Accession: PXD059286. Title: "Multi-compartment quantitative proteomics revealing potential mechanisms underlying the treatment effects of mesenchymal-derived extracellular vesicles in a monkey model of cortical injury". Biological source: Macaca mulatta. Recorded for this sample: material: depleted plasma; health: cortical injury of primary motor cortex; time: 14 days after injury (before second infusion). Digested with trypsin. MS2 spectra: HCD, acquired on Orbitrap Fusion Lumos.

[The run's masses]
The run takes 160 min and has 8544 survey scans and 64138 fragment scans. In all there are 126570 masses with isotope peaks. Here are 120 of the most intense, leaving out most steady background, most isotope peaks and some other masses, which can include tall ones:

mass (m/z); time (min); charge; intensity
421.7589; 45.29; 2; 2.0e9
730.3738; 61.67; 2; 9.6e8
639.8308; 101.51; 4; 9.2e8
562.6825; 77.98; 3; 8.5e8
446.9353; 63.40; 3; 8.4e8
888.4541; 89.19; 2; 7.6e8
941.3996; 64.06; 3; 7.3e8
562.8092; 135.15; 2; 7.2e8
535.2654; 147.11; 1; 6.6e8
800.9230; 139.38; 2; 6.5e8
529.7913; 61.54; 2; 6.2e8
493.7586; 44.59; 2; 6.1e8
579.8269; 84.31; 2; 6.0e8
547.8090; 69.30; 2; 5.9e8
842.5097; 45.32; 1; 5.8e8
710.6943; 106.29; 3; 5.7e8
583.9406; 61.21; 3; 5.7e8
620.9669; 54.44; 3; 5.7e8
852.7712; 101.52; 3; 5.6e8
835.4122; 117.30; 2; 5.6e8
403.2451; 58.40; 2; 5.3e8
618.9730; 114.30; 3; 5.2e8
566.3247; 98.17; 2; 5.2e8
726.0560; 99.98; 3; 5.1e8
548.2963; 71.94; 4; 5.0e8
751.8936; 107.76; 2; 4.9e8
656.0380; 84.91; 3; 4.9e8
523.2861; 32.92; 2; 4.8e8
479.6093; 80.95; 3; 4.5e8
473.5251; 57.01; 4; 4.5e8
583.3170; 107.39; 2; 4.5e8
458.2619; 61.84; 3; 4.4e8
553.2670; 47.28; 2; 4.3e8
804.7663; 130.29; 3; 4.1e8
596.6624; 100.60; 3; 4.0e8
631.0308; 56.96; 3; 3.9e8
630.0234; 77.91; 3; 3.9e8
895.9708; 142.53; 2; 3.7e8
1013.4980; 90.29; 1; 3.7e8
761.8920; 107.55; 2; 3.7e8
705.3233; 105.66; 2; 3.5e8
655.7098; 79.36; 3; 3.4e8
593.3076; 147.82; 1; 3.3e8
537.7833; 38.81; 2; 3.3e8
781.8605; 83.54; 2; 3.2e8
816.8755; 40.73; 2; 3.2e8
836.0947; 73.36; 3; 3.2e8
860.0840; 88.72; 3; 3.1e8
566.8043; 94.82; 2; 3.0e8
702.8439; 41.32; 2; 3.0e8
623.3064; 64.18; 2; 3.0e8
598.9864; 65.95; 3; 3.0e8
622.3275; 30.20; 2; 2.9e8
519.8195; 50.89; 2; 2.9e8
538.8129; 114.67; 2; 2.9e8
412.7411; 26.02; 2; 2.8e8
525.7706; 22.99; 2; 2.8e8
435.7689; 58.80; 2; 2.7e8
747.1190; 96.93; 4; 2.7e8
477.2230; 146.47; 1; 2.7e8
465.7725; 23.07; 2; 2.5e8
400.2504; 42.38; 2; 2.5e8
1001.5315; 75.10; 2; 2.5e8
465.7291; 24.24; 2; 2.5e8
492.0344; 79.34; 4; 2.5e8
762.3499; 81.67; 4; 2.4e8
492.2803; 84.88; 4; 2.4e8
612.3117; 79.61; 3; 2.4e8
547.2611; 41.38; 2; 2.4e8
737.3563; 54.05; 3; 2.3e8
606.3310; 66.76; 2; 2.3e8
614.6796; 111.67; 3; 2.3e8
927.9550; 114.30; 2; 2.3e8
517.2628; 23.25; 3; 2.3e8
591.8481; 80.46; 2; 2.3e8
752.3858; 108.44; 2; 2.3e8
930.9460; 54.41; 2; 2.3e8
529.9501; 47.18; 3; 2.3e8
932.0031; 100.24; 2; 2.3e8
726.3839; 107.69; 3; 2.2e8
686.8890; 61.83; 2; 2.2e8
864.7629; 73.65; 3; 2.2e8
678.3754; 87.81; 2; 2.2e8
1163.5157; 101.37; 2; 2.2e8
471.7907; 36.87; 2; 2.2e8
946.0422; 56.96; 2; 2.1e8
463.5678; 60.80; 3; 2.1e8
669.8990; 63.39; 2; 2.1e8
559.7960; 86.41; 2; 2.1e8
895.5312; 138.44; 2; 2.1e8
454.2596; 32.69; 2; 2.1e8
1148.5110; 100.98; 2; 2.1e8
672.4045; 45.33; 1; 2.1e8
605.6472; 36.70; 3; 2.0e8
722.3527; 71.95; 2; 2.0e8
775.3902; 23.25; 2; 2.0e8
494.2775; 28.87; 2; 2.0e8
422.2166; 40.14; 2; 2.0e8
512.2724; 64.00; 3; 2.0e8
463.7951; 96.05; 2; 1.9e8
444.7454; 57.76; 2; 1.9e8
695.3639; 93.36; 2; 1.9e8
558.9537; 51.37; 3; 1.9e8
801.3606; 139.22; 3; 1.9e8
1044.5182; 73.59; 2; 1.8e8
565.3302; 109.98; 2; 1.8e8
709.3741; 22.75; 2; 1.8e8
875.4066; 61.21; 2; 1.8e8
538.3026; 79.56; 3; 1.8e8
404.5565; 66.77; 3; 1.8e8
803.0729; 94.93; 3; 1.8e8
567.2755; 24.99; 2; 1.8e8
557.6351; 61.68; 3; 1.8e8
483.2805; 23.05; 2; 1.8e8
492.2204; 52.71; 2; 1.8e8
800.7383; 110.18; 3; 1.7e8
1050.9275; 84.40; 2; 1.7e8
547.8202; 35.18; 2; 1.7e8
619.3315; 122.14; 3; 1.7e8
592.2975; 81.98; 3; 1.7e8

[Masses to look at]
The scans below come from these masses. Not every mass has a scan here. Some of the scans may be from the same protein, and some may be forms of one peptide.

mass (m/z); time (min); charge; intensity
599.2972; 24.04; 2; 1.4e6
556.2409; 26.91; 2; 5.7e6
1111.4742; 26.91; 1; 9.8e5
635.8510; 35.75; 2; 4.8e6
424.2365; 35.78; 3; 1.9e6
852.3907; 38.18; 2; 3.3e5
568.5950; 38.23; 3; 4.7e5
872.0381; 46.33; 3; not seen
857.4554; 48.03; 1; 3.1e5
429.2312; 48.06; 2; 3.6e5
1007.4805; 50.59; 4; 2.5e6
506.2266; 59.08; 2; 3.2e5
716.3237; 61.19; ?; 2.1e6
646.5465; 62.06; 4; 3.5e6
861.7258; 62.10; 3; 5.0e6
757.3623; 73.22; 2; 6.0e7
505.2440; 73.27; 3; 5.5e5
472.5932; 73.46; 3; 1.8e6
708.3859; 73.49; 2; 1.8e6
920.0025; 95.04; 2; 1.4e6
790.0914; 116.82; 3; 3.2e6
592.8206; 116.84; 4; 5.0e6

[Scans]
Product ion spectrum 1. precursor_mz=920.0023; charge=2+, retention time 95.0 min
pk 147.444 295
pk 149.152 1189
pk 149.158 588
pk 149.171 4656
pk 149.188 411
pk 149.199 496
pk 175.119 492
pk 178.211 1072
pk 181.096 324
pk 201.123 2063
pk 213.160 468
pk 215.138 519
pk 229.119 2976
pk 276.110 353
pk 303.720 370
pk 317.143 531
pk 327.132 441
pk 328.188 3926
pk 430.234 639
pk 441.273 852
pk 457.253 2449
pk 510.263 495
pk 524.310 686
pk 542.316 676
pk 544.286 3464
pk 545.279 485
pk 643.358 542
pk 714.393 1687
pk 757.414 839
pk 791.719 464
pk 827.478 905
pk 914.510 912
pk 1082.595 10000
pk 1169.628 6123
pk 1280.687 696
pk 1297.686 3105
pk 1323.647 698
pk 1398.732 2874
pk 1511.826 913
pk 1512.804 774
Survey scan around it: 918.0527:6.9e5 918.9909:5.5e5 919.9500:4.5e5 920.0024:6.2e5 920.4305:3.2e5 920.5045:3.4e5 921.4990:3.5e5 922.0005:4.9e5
Call: DIVLTQSPASLAVSPGQR
Posterior probability: 0.99
Marked peaks:
- y1, 175.119
- a2, 201.123
- int. IV, 213.160
- int. LT, 215.138
- b2, 229.119
- b3, 328.188
- int. LTQS, 430.234
- b4, 441.273
- y4, 457.253
- b5-H2O, 524.310
- b5, 542.316
- y5, 544.286
- y6, 643.358
- y7, 714.393
- b7, 757.414
- y8, 827.478
- y9, 914.510
- y11, 1082.595
- y12, 1169.628
- y13, 1297.686
- y14, 1398.732
- y15, 1511.826

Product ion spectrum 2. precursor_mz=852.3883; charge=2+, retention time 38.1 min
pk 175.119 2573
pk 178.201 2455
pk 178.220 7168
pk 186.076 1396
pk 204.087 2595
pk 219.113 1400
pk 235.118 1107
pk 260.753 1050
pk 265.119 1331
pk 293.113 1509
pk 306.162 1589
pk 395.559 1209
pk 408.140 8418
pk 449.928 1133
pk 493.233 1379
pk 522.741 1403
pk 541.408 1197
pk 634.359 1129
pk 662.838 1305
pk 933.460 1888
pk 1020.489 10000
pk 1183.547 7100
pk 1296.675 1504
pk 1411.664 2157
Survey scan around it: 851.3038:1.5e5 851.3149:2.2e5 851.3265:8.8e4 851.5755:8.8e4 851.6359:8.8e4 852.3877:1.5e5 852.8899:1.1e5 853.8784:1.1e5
Call: YEDLYSNC[Carbamidomethyl]ENLKR
Posterior probability: 0.99
Marked peaks:
- y1, 175.119
- a2, 265.119
- b2, 293.113
- b3, 408.140
- y7, 933.460
- y8, 1020.489
- y9, 1183.547
- y11, 1411.664

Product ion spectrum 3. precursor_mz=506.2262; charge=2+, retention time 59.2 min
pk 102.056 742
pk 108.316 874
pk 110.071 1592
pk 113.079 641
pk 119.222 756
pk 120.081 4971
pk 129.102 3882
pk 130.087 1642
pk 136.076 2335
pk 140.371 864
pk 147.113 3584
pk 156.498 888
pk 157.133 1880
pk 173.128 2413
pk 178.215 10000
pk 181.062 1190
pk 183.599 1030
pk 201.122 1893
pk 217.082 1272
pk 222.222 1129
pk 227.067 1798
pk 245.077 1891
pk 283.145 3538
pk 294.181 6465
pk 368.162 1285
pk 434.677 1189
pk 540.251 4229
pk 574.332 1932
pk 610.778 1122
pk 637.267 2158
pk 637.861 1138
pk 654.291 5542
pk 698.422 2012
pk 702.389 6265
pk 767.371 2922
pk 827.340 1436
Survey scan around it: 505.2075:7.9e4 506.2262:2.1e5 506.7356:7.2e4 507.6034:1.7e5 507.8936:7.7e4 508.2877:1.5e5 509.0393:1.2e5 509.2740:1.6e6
Call: EDLNMDFK
Posterior probability: 0.99
Marked peaks:
- a1, 102.056
- immonium F, 120.081
- y1-H2O, 129.102
- y1-NH3, 130.087
- y1, 147.113
- a2, 217.082
- b2-H2O, 227.067
- b2, 245.077
- y2, 294.181
- y4, 540.251
- y5-NH3, 637.267
- y5, 654.291
- y6, 767.371

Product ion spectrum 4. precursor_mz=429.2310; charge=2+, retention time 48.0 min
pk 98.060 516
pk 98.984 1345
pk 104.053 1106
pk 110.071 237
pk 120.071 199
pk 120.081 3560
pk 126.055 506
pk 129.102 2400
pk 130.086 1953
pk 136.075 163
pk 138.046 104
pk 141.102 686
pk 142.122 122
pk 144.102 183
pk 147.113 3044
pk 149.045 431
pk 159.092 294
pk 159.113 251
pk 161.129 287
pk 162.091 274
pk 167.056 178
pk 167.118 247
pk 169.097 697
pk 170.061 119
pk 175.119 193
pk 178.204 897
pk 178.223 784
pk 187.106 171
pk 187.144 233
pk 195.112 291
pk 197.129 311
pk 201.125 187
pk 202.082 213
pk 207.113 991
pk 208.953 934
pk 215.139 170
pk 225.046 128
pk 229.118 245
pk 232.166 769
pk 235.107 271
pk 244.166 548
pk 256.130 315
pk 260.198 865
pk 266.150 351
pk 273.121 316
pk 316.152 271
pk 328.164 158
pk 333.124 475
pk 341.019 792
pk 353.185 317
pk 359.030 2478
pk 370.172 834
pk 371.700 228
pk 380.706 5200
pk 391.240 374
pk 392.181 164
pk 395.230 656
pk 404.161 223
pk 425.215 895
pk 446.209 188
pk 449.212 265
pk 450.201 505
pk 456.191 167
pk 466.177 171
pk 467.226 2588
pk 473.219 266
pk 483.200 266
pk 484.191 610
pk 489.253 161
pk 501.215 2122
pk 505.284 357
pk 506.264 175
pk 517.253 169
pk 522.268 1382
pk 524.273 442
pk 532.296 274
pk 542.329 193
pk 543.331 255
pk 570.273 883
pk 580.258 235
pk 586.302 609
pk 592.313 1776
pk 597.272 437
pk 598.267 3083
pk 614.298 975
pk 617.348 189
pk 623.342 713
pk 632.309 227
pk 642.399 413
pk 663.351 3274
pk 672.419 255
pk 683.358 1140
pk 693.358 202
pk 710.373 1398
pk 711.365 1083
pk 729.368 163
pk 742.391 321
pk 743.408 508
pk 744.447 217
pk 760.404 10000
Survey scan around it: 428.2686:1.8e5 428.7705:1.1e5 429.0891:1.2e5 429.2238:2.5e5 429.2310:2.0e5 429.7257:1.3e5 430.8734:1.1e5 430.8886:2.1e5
Call: PPASNMLK
Posterior probability: 0.99
Marked peaks:
- immonium M, 104.053
- y1-H2O, 129.102
- y1-NH3, 130.086
- int. PA-CO, 141.102
- y1, 147.113
- a2, 167.118
- int. PA, 169.097
- b2, 195.112
- int. SN, 202.082
- int. PAS, 256.130
- y2, 260.198
- b3, 266.150
- int. ASN, 273.121
- int. SNM, 333.124
- b4, 353.185
- int. PASN, 370.172
- y7-H2O^2+, 371.700
- y7^2+, 380.706
- y3, 391.240
- int. ASNM, 404.161
- int. SNML, 446.209
- b5-H2O, 449.212
- b5-NH3, 450.201
- b5, 467.226
- int. PASNM, 501.215
- y4, 505.284
- a6, 570.273
- b6-H2O, 580.258
- y5, 592.313
- b6, 598.267
- int. PASNML, 614.298
- y6, 663.351
- y7-H2O, 742.391
- y7, 760.404

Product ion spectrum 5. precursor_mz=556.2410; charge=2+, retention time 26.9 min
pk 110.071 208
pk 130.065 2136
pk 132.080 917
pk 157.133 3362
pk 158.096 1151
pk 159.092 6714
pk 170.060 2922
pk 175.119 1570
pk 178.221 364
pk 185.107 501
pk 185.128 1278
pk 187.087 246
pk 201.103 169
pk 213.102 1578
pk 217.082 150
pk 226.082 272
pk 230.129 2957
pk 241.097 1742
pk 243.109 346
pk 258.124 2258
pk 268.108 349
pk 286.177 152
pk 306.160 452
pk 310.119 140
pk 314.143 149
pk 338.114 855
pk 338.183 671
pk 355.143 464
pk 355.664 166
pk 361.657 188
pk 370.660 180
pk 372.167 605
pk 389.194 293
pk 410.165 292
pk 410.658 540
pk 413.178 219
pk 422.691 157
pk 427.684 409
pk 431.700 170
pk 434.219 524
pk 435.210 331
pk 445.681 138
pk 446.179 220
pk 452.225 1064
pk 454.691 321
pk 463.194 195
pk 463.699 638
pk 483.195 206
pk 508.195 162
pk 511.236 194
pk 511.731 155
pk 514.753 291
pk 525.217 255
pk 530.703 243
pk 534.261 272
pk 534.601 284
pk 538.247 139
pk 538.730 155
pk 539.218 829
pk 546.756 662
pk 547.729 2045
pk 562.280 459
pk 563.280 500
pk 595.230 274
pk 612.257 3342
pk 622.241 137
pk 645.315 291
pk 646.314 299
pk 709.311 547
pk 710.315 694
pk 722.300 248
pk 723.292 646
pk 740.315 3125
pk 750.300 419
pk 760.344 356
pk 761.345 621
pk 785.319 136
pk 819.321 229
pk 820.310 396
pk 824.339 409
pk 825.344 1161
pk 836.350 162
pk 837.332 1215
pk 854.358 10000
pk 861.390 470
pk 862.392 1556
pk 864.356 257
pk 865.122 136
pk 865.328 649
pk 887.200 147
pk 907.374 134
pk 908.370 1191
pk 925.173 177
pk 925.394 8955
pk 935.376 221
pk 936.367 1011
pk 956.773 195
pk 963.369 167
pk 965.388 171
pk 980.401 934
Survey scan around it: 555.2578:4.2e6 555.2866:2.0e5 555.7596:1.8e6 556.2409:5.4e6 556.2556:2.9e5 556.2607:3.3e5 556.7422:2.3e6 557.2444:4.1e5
Call: WANQC[Carbamidomethyl]NYR
Posterior probability: 0.99
Marked peaks:
- immonium W, 159.092
- y1, 175.119
- a2, 230.129
- int. NQ, 243.109
- b2, 258.124
- y2, 338.183
- b3-NH3, 355.143
- y5^2+, 370.660
- b3, 372.167
- y6^2+, 427.684
- y3, 452.225
- y7-NH3^2+, 454.691
- b4-NH3, 483.195
- p-NH3^2+, 547.729
- y4-NH3, 595.230
- y4, 612.257
- y5-NH3, 723.292
- y5, 740.315
- y6-NH3, 837.332
- y6, 854.358
- y7-NH3, 908.370
- y7, 925.394

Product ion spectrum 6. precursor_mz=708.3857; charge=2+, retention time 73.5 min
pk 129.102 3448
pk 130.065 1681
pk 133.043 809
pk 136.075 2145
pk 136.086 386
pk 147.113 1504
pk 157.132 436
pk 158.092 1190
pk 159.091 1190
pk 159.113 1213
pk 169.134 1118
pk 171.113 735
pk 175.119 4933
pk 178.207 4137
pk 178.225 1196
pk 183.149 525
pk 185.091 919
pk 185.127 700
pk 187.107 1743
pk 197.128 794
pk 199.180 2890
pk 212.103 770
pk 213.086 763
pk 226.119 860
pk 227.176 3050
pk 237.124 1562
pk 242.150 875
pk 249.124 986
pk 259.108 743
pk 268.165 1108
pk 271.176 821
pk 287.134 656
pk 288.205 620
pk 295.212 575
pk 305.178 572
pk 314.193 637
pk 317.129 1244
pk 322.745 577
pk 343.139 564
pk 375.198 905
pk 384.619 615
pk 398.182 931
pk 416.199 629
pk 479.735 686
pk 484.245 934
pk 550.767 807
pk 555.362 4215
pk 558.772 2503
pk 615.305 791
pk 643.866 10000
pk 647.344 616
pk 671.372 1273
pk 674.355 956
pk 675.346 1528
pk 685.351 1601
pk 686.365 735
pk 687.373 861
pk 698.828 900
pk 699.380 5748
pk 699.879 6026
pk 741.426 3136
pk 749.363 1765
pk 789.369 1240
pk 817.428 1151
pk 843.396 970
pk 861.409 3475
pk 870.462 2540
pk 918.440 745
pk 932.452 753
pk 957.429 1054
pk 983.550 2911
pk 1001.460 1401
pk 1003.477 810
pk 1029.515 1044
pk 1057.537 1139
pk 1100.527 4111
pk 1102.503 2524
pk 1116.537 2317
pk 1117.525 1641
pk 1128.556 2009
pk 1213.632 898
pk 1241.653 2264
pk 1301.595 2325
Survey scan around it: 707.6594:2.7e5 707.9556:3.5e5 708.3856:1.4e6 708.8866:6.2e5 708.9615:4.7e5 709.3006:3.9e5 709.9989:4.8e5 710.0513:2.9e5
Call: EFRLEGEPVALR
Posterior probability: 0.99
Marked peaks:
- int. AL-CO, 157.132
- y1-NH3, 158.092
- int. PV-CO, 169.134
- int. VA, 171.113
- y1, 175.119
- int. AL, 185.127
- int. PV, 197.128
- a2, 249.124
- b2-H2O, 259.108
- int. PVA, 268.165
- y2-NH3, 271.176
- y2, 288.205
- b3-NH3, 416.199
- b8^2+, 479.735
- y5, 555.362
- y11^2+, 643.866
- b5, 675.346
- p-H2O^2+, 699.380
- p-NH3^2+, 699.879
- y7, 741.426
- b7-H2O, 843.396
- b7, 861.409
- y8, 870.462
- y9, 983.550
- b9, 1057.537
- b10, 1128.556
- b11, 1241.653

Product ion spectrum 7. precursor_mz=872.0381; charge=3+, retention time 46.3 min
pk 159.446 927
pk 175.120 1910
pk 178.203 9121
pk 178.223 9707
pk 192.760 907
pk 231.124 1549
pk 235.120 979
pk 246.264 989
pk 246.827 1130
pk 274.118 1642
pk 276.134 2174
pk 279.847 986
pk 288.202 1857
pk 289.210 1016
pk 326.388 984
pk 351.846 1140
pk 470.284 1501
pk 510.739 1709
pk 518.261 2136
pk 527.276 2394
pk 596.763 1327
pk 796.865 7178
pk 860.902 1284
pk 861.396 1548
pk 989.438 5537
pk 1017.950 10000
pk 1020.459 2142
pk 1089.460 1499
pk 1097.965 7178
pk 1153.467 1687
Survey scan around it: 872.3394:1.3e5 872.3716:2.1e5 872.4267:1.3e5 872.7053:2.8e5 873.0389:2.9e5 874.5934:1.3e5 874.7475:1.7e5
Call: GSFQC[Carbamidomethyl]GPC[Carbamidomethyl]QPGFVGDQESGC[Carbamidomethyl]QRR
Posterior probability: 0.90
Marked peaks:
- y1, 175.120
- b3-H2O, 274.118
- int. FQ, 276.134
- y8^2+, 510.739
- y10^2+, 596.763
- y14^2+, 796.865
- y15^2+, 860.902
- y15^2+ M+1, 861.396
- y17^2+, 989.438
- y18^2+, 1017.950
- y8, 1020.459
- y19-NH3^2+, 1089.460
- y19^2+, 1097.965
- y20-NH3^2+, 1153.467

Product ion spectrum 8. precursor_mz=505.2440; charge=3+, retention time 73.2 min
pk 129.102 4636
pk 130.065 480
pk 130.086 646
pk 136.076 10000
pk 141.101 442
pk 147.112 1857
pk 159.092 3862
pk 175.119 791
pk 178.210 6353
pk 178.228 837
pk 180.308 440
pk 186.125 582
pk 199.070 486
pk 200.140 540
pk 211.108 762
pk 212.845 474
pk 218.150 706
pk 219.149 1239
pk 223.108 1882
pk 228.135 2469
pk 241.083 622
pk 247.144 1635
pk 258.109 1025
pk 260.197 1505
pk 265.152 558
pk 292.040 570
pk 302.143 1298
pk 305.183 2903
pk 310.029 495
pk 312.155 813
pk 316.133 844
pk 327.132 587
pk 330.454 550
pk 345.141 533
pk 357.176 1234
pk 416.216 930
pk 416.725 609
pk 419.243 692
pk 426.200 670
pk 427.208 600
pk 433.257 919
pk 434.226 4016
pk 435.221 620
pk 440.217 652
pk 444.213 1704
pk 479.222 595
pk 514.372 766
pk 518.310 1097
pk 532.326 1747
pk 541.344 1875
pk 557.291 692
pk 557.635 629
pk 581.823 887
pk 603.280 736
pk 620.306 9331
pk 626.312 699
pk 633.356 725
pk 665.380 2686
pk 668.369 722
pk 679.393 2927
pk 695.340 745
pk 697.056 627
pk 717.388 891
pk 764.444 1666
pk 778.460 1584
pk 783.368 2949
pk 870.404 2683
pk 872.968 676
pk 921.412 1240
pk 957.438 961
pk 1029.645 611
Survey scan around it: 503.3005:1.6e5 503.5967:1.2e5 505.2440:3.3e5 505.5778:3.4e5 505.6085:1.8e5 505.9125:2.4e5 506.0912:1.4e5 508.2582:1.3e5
Call: VQESLSSYWESAK
Posterior probability: 0.99
Marked peaks:
- y1-H2O, 129.102
- y1-NH3, 130.086
- immonium Y, 136.076
- y1, 147.112
- immonium W, 159.092
- a2, 200.140
- b2-NH3, 211.108
- y2, 218.150
- b2, 228.135
- int. QE, 258.109
- y5-NH3^2+, 302.143
- y3, 305.183
- int. QES-H2O, 327.132
- int. QES, 345.141
- b3, 357.176
- y4-H2O, 416.216
- b4-H2O, 426.200
- y4, 434.226
- b4, 444.213
- y8^2+, 479.222
- b5, 557.291
- y5-NH3, 603.280
- y5, 620.306
- b6-H2O, 626.312
- y6, 783.368
- y7, 870.404
- y8, 957.438

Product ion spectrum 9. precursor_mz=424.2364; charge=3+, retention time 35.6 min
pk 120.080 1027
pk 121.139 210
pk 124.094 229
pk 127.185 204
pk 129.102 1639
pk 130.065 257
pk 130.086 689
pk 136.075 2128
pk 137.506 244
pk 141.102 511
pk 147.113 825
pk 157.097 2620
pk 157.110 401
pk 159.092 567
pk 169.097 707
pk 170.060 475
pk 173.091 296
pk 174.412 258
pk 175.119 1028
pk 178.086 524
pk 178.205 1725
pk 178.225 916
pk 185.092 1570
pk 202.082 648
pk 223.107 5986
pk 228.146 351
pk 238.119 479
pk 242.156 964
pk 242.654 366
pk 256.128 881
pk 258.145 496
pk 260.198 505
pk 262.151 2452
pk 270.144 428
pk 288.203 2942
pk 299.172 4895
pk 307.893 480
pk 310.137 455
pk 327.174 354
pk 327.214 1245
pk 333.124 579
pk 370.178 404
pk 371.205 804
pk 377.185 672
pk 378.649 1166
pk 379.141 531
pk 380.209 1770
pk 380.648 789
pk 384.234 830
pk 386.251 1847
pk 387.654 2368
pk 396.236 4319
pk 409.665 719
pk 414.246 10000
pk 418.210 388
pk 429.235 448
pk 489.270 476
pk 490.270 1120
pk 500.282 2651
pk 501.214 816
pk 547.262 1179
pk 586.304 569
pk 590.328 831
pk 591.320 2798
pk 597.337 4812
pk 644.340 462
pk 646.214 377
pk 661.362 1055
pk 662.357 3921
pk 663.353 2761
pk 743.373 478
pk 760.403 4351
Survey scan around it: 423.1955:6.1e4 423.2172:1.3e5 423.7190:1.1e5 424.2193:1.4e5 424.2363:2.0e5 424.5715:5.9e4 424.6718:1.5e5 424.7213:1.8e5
Against scan 4, this peptide measures about 413.24 Da heavier. Recurring here: that scan's y1, y2, y6 and y7.
Call: RAVSPPASNMLK
Posterior probability: 0.99
Marked peaks:
- y1-H2O, 129.102
- y1-NH3, 130.086
- y1, 147.113
- b2, 228.146
- int. PAS-H2O, 238.119
- int. PAS, 256.128
- int. AVS, 258.145
- y2, 260.198
- b3, 327.214
- int. SNM, 333.124
- a4, 386.251
- b4-H2O, 396.236
- b4, 414.246
- y8^2+, 429.235
- int. PASNM, 501.214
- b6-NH3, 591.320
- b7-NH3, 662.357
- y6, 663.353
- y7-NH3, 743.373
- y7, 760.403

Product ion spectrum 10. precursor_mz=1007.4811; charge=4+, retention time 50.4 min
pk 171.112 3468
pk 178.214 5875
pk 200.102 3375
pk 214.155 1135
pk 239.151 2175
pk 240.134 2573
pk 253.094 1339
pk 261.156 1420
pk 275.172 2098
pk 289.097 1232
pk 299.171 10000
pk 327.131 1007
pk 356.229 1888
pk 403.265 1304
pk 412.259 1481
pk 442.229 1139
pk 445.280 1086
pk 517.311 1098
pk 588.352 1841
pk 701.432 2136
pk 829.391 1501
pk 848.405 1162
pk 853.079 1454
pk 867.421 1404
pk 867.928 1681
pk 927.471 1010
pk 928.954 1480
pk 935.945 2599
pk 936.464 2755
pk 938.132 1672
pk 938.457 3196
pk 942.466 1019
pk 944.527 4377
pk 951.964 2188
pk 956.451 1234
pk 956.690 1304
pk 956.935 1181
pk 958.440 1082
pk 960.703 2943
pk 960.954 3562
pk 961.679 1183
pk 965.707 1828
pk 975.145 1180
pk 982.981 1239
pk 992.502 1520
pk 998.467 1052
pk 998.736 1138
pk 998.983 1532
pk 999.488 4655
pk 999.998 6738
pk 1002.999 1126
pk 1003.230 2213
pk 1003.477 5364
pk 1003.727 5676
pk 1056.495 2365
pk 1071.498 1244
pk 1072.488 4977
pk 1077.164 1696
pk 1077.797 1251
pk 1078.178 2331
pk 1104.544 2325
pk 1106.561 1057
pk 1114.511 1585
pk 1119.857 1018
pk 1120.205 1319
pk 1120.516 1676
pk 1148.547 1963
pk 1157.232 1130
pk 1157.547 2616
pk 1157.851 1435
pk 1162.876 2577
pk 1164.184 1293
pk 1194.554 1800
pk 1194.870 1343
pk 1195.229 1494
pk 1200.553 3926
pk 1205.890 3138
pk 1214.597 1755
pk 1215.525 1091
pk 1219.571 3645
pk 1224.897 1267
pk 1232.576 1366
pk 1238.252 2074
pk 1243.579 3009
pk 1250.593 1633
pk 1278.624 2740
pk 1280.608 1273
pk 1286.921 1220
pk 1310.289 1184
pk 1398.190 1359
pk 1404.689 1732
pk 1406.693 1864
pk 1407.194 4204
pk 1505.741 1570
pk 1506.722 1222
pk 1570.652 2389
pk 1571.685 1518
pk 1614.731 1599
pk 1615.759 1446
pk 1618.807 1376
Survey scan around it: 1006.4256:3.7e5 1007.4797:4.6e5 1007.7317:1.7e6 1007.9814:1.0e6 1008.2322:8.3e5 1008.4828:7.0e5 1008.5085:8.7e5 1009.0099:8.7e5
Call: not identified

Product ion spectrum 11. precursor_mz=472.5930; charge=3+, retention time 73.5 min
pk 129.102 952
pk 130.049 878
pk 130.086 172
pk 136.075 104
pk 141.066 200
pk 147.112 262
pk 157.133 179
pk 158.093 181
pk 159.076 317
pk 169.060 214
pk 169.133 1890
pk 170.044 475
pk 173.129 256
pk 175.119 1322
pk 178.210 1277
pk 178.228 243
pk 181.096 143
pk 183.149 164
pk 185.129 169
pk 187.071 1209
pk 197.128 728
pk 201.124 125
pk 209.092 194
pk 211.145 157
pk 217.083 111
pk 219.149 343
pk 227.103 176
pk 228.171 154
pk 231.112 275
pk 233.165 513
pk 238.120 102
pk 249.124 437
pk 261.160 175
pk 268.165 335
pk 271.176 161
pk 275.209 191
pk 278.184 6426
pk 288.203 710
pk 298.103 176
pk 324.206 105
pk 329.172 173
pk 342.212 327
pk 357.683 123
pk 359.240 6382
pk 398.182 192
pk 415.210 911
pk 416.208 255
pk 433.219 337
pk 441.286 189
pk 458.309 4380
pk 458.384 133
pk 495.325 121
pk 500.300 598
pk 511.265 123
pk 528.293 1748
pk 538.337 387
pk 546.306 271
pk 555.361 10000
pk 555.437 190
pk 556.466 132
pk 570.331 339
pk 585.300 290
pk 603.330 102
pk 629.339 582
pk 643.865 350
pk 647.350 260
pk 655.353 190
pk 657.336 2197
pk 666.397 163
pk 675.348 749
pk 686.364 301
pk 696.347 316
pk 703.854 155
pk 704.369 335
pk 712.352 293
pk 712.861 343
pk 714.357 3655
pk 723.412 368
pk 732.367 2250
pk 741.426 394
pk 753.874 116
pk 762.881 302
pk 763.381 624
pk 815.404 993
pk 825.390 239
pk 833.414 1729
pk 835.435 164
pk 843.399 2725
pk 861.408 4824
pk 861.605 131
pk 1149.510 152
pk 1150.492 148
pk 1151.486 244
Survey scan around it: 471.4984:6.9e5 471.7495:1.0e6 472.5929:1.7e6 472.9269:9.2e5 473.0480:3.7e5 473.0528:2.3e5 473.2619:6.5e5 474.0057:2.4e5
Same neutral mass as scan 6, in a different charge state and at about the same time. The peaks in common include scan 6's b5, b7, y1, y2, y5, y7 and y11^2+.
Call: EFRLEGEPVALR
Posterior probability: 0.99
Marked peaks:
- int. AL-CO, 157.133
- y1-NH3, 158.093
- int. EG-CO, 159.076
- int. EG-H2O, 169.060
- int. PV-CO, 169.133
- y1, 175.119
- int. AL, 185.129
- int. EG, 187.071
- int. PV, 197.128
- int. EP-H2O, 209.092
- int. EP, 227.103
- a2, 249.124
- int. PVA, 268.165
- y2-NH3, 271.176
- y5^2+, 278.184
- y2, 288.203
- b5-H2O^2+, 329.172
- y3-NH3, 342.212
- b6-H2O^2+, 357.683
- y3, 359.240
- b3-H2O, 415.210
- b3, 433.219
- y4-NH3, 441.286
- y4, 458.309
- b4-H2O, 528.293
- y5-NH3, 538.337
- b4, 546.306
- y5, 555.361
- y10^2+, 570.331
- y11^2+, 643.865
- a5, 647.350
- b5-H2O, 657.336
- y6-H2O, 666.397
- b5, 675.348
- a6, 704.369
- b6-H2O, 714.357
- y7-H2O, 723.412
- b6, 732.367
- y7, 741.426
- a7, 833.414
- b7-H2O, 843.399
- b7, 861.408

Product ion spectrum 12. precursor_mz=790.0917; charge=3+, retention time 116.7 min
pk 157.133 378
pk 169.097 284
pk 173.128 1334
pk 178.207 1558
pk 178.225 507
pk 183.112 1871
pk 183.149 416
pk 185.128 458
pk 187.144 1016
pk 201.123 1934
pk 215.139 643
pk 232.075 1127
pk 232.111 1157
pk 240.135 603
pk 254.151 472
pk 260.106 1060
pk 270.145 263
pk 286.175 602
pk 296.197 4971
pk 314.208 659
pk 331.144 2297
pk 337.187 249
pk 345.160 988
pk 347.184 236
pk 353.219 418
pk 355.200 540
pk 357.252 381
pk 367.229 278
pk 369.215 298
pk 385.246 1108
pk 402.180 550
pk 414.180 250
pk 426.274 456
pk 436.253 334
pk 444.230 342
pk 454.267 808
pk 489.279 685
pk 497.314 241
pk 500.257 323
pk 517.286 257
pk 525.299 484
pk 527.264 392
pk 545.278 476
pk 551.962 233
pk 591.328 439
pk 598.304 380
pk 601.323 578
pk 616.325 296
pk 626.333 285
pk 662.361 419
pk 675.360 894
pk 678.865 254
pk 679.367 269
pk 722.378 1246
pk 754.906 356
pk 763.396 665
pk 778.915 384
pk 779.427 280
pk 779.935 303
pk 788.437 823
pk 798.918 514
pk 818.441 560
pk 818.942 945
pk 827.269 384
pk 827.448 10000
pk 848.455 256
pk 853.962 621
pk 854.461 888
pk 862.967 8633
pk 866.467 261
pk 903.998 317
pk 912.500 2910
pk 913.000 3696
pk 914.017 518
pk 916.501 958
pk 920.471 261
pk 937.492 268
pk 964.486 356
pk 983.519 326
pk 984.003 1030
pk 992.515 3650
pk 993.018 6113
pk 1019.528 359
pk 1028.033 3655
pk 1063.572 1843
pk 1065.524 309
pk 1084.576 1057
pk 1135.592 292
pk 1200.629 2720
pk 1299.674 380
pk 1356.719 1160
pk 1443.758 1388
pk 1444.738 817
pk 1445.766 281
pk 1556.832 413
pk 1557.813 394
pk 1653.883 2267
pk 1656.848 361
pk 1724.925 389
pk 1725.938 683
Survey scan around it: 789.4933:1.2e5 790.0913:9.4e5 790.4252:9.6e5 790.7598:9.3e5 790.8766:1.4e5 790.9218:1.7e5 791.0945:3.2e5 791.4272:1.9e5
Call: VTLAC[Carbamidomethyl]VAPLSGVHFQLWRGEK
Posterior probability: 0.75
Marked peaks:
- int. LA-CO, 157.133
- int. AP, 169.097
- a2, 173.128
- b2-H2O, 183.112
- int. LA, 185.128
- int. TL-CO, 187.144
- b2, 201.123
- int. TL, 215.139
- int. AC[Carbamidomethyl], 232.075
- int. C[Carbamidomethyl]V-CO, 232.111
- int. C[Carbamidomethyl]V, 260.106
- int. TLA, 286.175
- b3-H2O, 296.197
- b3, 314.208
- int. AC[Carbamidomethyl]V, 331.144
- int. LAC[Carbamidomethyl], 345.160
- int. PLSG, 355.200
- a4, 357.252
- int. APLS, 369.215
- b4, 385.246
- int. AC[Carbamidomethyl]VA, 402.180
- int. LAC[Carbamidomethyl]V, 444.230
- int. PLSGV, 454.267
- y4, 489.279
- b5-H2O, 527.264
- b5, 545.278
- int. PLSGVH, 591.328
- b6-H2O, 626.333
- y5, 675.360
- y11^2+, 678.865
- y11^2+ M+1, 679.367
- y12^2+, 722.378
- y13^2+, 778.915
- y6, 788.437
- y14-H2O^2+, 818.441
- y14-NH3^2+, 818.942
- y14^2+, 827.448
- y15-H2O^2+, 853.962
- y15-NH3^2+, 854.461
- y15^2+, 862.967
- y16^2+, 912.500
- y16^2+ M+1, 913.000
- y7, 916.501
- y17-H2O^2+, 983.519
- y17-NH3^2+, 984.003
- y17^2+, 992.515
- y17^2+ M+1, 993.018
- y18-NH3^2+, 1019.528
- y18^2+, 1028.033
- y8, 1063.572
- y19^2+, 1084.576
- y9, 1200.629
- y11, 1356.719
- y12, 1443.758
- y13, 1556.832
- y14, 1653.883
- y15, 1724.925
- y15 M+1, 1725.938

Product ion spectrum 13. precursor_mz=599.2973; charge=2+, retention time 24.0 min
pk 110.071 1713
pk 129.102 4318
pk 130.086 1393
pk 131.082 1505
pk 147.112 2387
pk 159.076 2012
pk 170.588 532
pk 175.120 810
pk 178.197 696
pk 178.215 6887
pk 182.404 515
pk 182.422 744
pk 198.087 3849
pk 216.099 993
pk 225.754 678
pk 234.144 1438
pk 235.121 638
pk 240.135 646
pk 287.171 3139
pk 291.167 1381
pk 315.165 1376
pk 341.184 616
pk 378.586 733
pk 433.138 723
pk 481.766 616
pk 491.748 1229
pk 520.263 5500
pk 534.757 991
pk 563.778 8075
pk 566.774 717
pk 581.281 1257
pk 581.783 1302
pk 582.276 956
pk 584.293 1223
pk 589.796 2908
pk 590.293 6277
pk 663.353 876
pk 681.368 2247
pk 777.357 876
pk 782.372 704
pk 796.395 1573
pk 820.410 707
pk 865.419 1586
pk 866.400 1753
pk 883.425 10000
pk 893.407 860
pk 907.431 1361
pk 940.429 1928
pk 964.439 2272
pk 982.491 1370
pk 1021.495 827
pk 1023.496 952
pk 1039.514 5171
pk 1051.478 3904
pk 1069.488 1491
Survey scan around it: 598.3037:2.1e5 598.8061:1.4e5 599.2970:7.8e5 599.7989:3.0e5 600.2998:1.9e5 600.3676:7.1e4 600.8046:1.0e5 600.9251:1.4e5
Call: ASGVSDRFSGSK
Posterior probability: 0.99
Marked peaks:
- y1-H2O, 129.102
- y1-NH3, 130.086
- a2, 131.082
- y1, 147.112
- b2, 159.076
- b3-H2O, 198.087
- b3, 216.099
- y2, 234.144
- a4, 287.171
- y3, 291.167
- b4, 315.165
- y6^2+, 341.184
- y9^2+, 491.748
- y10^2+, 520.263
- y11^2+, 563.778
- p-H2O^2+, 590.293
- y6-H2O, 663.353
- y6, 681.368
- y7, 796.395
- y8-H2O, 865.419
- y8-NH3, 866.400
- y8, 883.425
- b9, 907.431
- b10, 964.439
- y9, 982.491
- y10-H2O, 1021.495
- y10, 1039.514
- b11, 1051.478

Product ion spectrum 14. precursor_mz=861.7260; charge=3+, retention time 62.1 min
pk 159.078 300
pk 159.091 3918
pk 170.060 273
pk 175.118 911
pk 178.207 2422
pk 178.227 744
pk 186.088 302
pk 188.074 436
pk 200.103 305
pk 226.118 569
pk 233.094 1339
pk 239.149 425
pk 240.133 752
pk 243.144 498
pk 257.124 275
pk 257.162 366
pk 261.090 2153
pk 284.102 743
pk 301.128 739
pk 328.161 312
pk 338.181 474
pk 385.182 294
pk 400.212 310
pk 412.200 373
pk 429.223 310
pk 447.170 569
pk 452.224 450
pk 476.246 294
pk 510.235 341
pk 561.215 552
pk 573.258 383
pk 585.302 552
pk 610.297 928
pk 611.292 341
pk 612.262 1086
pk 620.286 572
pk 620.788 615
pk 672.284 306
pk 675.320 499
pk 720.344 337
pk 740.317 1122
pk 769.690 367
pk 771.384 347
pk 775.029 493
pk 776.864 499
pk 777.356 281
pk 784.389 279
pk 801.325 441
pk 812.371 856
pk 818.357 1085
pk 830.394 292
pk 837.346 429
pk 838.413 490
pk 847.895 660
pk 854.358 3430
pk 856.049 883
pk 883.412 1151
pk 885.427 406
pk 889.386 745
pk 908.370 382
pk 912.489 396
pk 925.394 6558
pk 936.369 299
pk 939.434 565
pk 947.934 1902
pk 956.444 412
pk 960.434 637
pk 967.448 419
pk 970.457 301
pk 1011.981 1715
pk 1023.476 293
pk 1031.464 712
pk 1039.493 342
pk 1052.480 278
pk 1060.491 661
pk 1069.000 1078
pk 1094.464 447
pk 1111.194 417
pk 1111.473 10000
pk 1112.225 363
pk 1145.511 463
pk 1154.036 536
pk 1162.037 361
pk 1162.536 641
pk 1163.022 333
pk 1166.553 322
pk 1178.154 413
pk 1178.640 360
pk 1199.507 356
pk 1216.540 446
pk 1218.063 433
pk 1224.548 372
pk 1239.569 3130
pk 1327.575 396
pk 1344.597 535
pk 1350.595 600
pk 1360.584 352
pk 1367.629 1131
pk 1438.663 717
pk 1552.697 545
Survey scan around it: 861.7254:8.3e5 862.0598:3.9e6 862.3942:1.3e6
Against scan 5, this peptide measures about 1471.69 Da heavier. The peaks in common include that scan's y1, y2, y3, y4, y5, y6 and y7.
Call: MEWNKEAAANAQKWANQC[Carbamidomethyl]NYR
Posterior probability: 0.99
Marked peaks:
- immonium W, 159.091
- y1, 175.118
- int. AN, 186.088
- int. AQ, 200.103
- a2, 233.094
- int. NK, 243.144
- int. AAN, 257.124
- int. QK, 257.162
- b2, 261.090
- int. WN, 301.128
- int. AAAN, 328.161
- y2, 338.181
- int. ANAQ, 385.182
- int. WNK, 429.223
- b3, 447.170
- y3, 452.224
- b4, 561.215
- b10^2+, 573.258
- y4, 612.262
- y9^2+, 620.286
- y9^2+ M+1, 620.788
- b5-NH3, 672.284
- y5, 740.317
- y19^3+, 775.029
- y12^2+, 776.864
- b6-NH3, 801.325
- y13^2+, 812.371
- b6, 818.357
- y14^2+, 847.895
- y6, 854.358
- p-NH3^3+, 856.049
- y15^2+, 883.412
- b7, 889.386
- y7-NH3, 908.370
- y7, 925.394
- y16^2+, 947.934
- b8, 960.434
- y17^2+, 1011.981
- b9, 1031.464
- y18-NH3^2+, 1060.491
- y18^2+, 1069.000
- y8, 1111.473
- b10, 1145.511
- y19^2+, 1162.037
- y19^2+ M+1, 1162.536
- b11-NH3, 1199.507
- b11, 1216.540
- y20-NH3^2+, 1218.063
- y9, 1239.569
- b12-NH3, 1327.575
- b12, 1344.597
- y10-NH3, 1350.595
- y10, 1367.629
- y11, 1438.663
- y12, 1552.697

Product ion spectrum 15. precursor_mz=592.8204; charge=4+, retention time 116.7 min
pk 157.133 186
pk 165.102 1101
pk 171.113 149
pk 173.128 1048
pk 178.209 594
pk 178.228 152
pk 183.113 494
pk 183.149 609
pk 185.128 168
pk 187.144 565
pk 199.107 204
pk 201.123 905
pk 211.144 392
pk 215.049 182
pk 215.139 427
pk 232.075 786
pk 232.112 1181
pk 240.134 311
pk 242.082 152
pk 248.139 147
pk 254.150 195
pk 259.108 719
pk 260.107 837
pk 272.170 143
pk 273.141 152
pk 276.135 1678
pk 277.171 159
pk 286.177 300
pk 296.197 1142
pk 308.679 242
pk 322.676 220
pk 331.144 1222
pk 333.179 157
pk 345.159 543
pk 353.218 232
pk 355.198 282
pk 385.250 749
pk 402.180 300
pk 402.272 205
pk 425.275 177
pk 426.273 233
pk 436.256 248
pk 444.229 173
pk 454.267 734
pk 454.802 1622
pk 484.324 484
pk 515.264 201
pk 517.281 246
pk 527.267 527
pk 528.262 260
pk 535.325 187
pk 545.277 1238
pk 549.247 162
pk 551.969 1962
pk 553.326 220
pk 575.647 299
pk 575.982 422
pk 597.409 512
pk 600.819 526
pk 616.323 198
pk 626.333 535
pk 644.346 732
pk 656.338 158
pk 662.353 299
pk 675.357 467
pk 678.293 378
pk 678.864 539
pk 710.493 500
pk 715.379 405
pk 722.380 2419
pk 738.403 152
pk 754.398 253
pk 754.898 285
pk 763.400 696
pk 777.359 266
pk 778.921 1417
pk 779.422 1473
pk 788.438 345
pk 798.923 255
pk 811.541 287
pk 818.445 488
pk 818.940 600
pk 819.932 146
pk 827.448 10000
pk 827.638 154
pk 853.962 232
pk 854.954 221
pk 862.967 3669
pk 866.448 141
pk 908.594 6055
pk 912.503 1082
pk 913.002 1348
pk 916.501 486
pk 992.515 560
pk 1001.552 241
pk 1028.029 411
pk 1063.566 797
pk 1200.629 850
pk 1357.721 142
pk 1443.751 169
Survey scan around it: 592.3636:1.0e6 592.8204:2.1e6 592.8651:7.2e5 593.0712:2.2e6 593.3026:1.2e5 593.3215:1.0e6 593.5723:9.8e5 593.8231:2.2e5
Call: VTLAC[Carbamidomethyl]VAPLSGVHFQLWRGEK
Posterior probability: 0.75
Marked peaks:
- int. LA-CO, 157.133
- int. VA, 171.113
- a2, 173.128
- b2-H2O, 183.113
- int. PL-CO, 183.149
- int. LA, 185.128
- int. TL-CO, 187.144
- b2, 201.123
- int. PL, 211.144
- int. TL, 215.139
- int. AC[Carbamidomethyl], 232.075
- int. C[Carbamidomethyl]V-CO, 232.112
- int. FQ-CO, 248.139
- int. C[Carbamidomethyl]V, 260.107
- int. FQ, 276.135
- int. TLA, 286.177
- b3-H2O, 296.197
- int. AC[Carbamidomethyl]V, 331.144
- y3, 333.179
- int. LAC[Carbamidomethyl], 345.159
- y8^3+, 355.198
- int. AC[Carbamidomethyl]VA, 402.180
- int. LAC[Carbamidomethyl]V, 444.229
- int. PLSGV, 454.267
- a5, 517.281
- b5-H2O, 527.267
- b5, 545.277
- y14^3+, 551.969
- y15^3+, 575.647
- y15^3+ M+1, 575.982
- y9^2+, 600.819
- b6-H2O, 626.333
- b6, 644.346
- y5, 675.357
- y11^2+, 678.864
- b7, 715.379
- y12^2+, 722.380
- y13^2+, 778.921
- y13^2+ M+1, 779.422
- y6, 788.438
- y14-H2O^2+, 818.445
- y14-NH3^2+, 818.940
- y14^2+, 827.448
- y15-H2O^2+, 853.962
- y15^2+, 862.967
- y16^2+, 912.503
- y16^2+ M+1, 913.002
- y7, 916.501
- y17^2+, 992.515
- y18^2+, 1028.029
- y8, 1063.566
- y9, 1200.629
- y12, 1443.751

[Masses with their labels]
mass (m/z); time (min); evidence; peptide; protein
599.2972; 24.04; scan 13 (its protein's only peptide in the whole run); ASGVSDRFSGSK; Ig-like domain-containing protein (A0A1D5R7D7) (rests on one peptide)
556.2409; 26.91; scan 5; WANQC[Carbamidomethyl]NYR; CRISP3
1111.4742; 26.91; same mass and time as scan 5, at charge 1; WANQC[Carbamidomethyl]NYR; CRISP3
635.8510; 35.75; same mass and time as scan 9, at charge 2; RAVSPPASNMLK; CRISP3
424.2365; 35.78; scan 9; RAVSPPASNMLK; CRISP3
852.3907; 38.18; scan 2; YEDLYSNC[Carbamidomethyl]ENLKR; CRISP3
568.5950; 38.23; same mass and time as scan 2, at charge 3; YEDLYSNC[Carbamidomethyl]ENLKR; CRISP3
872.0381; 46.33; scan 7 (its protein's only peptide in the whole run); GSFQC[Carbamidomethyl]GPC[Carbamidomethyl]QPGFVGDQESGC[Carbamidomethyl]QRR; COMP (rests on one peptide)
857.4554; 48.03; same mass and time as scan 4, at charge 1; PPASNMLK; CRISP3
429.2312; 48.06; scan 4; PPASNMLK; CRISP3
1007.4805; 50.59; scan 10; no label; -
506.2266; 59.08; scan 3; EDLNMDFK; Interleukin-1 receptor type 2 (A0A8J8XTE9)
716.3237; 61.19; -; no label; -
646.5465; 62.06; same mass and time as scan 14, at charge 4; MEWNKEAAANAQKWANQC[Carbamidomethyl]NYR; CRISP3
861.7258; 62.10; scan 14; MEWNKEAAANAQKWANQC[Carbamidomethyl]NYR; CRISP3
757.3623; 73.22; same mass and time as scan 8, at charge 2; VQESLSSYWESAK; APOC2
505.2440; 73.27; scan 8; VQESLSSYWESAK; APOC2
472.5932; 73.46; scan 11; EFRLEGEPVALR; Interleukin-1 receptor type 2 (A0A8J8XTE9)
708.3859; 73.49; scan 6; EFRLEGEPVALR; Interleukin-1 receptor type 2 (A0A8J8XTE9)
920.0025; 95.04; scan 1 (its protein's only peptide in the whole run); DIVLTQSPASLAVSPGQR; Immunglobulin light chain variable region (A0A0H4LHQ3) (rests on one peptide)
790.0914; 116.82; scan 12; VTLAC[Carbamidomethyl]VAPLSGVHFQLWRGEK (uncertain); -
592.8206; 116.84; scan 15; VTLAC[Carbamidomethyl]VAPLSGVHFQLWRGEK (uncertain); -

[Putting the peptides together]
- Scans 2, 4, 5, 9 and 14: 5 peptides of Cysteine rich secretory protein 3 (CRISP3, F7FY55). These scans cover residues 101-133 and 259-271 of its 295 residues.
- Scans 3, 6 and 11: 2 peptides of Interleukin-1 receptor type 2 (EGK_05626, A0A8J8XTE9). These scans cover residues 38-49 and 318-325 of its 398 residues.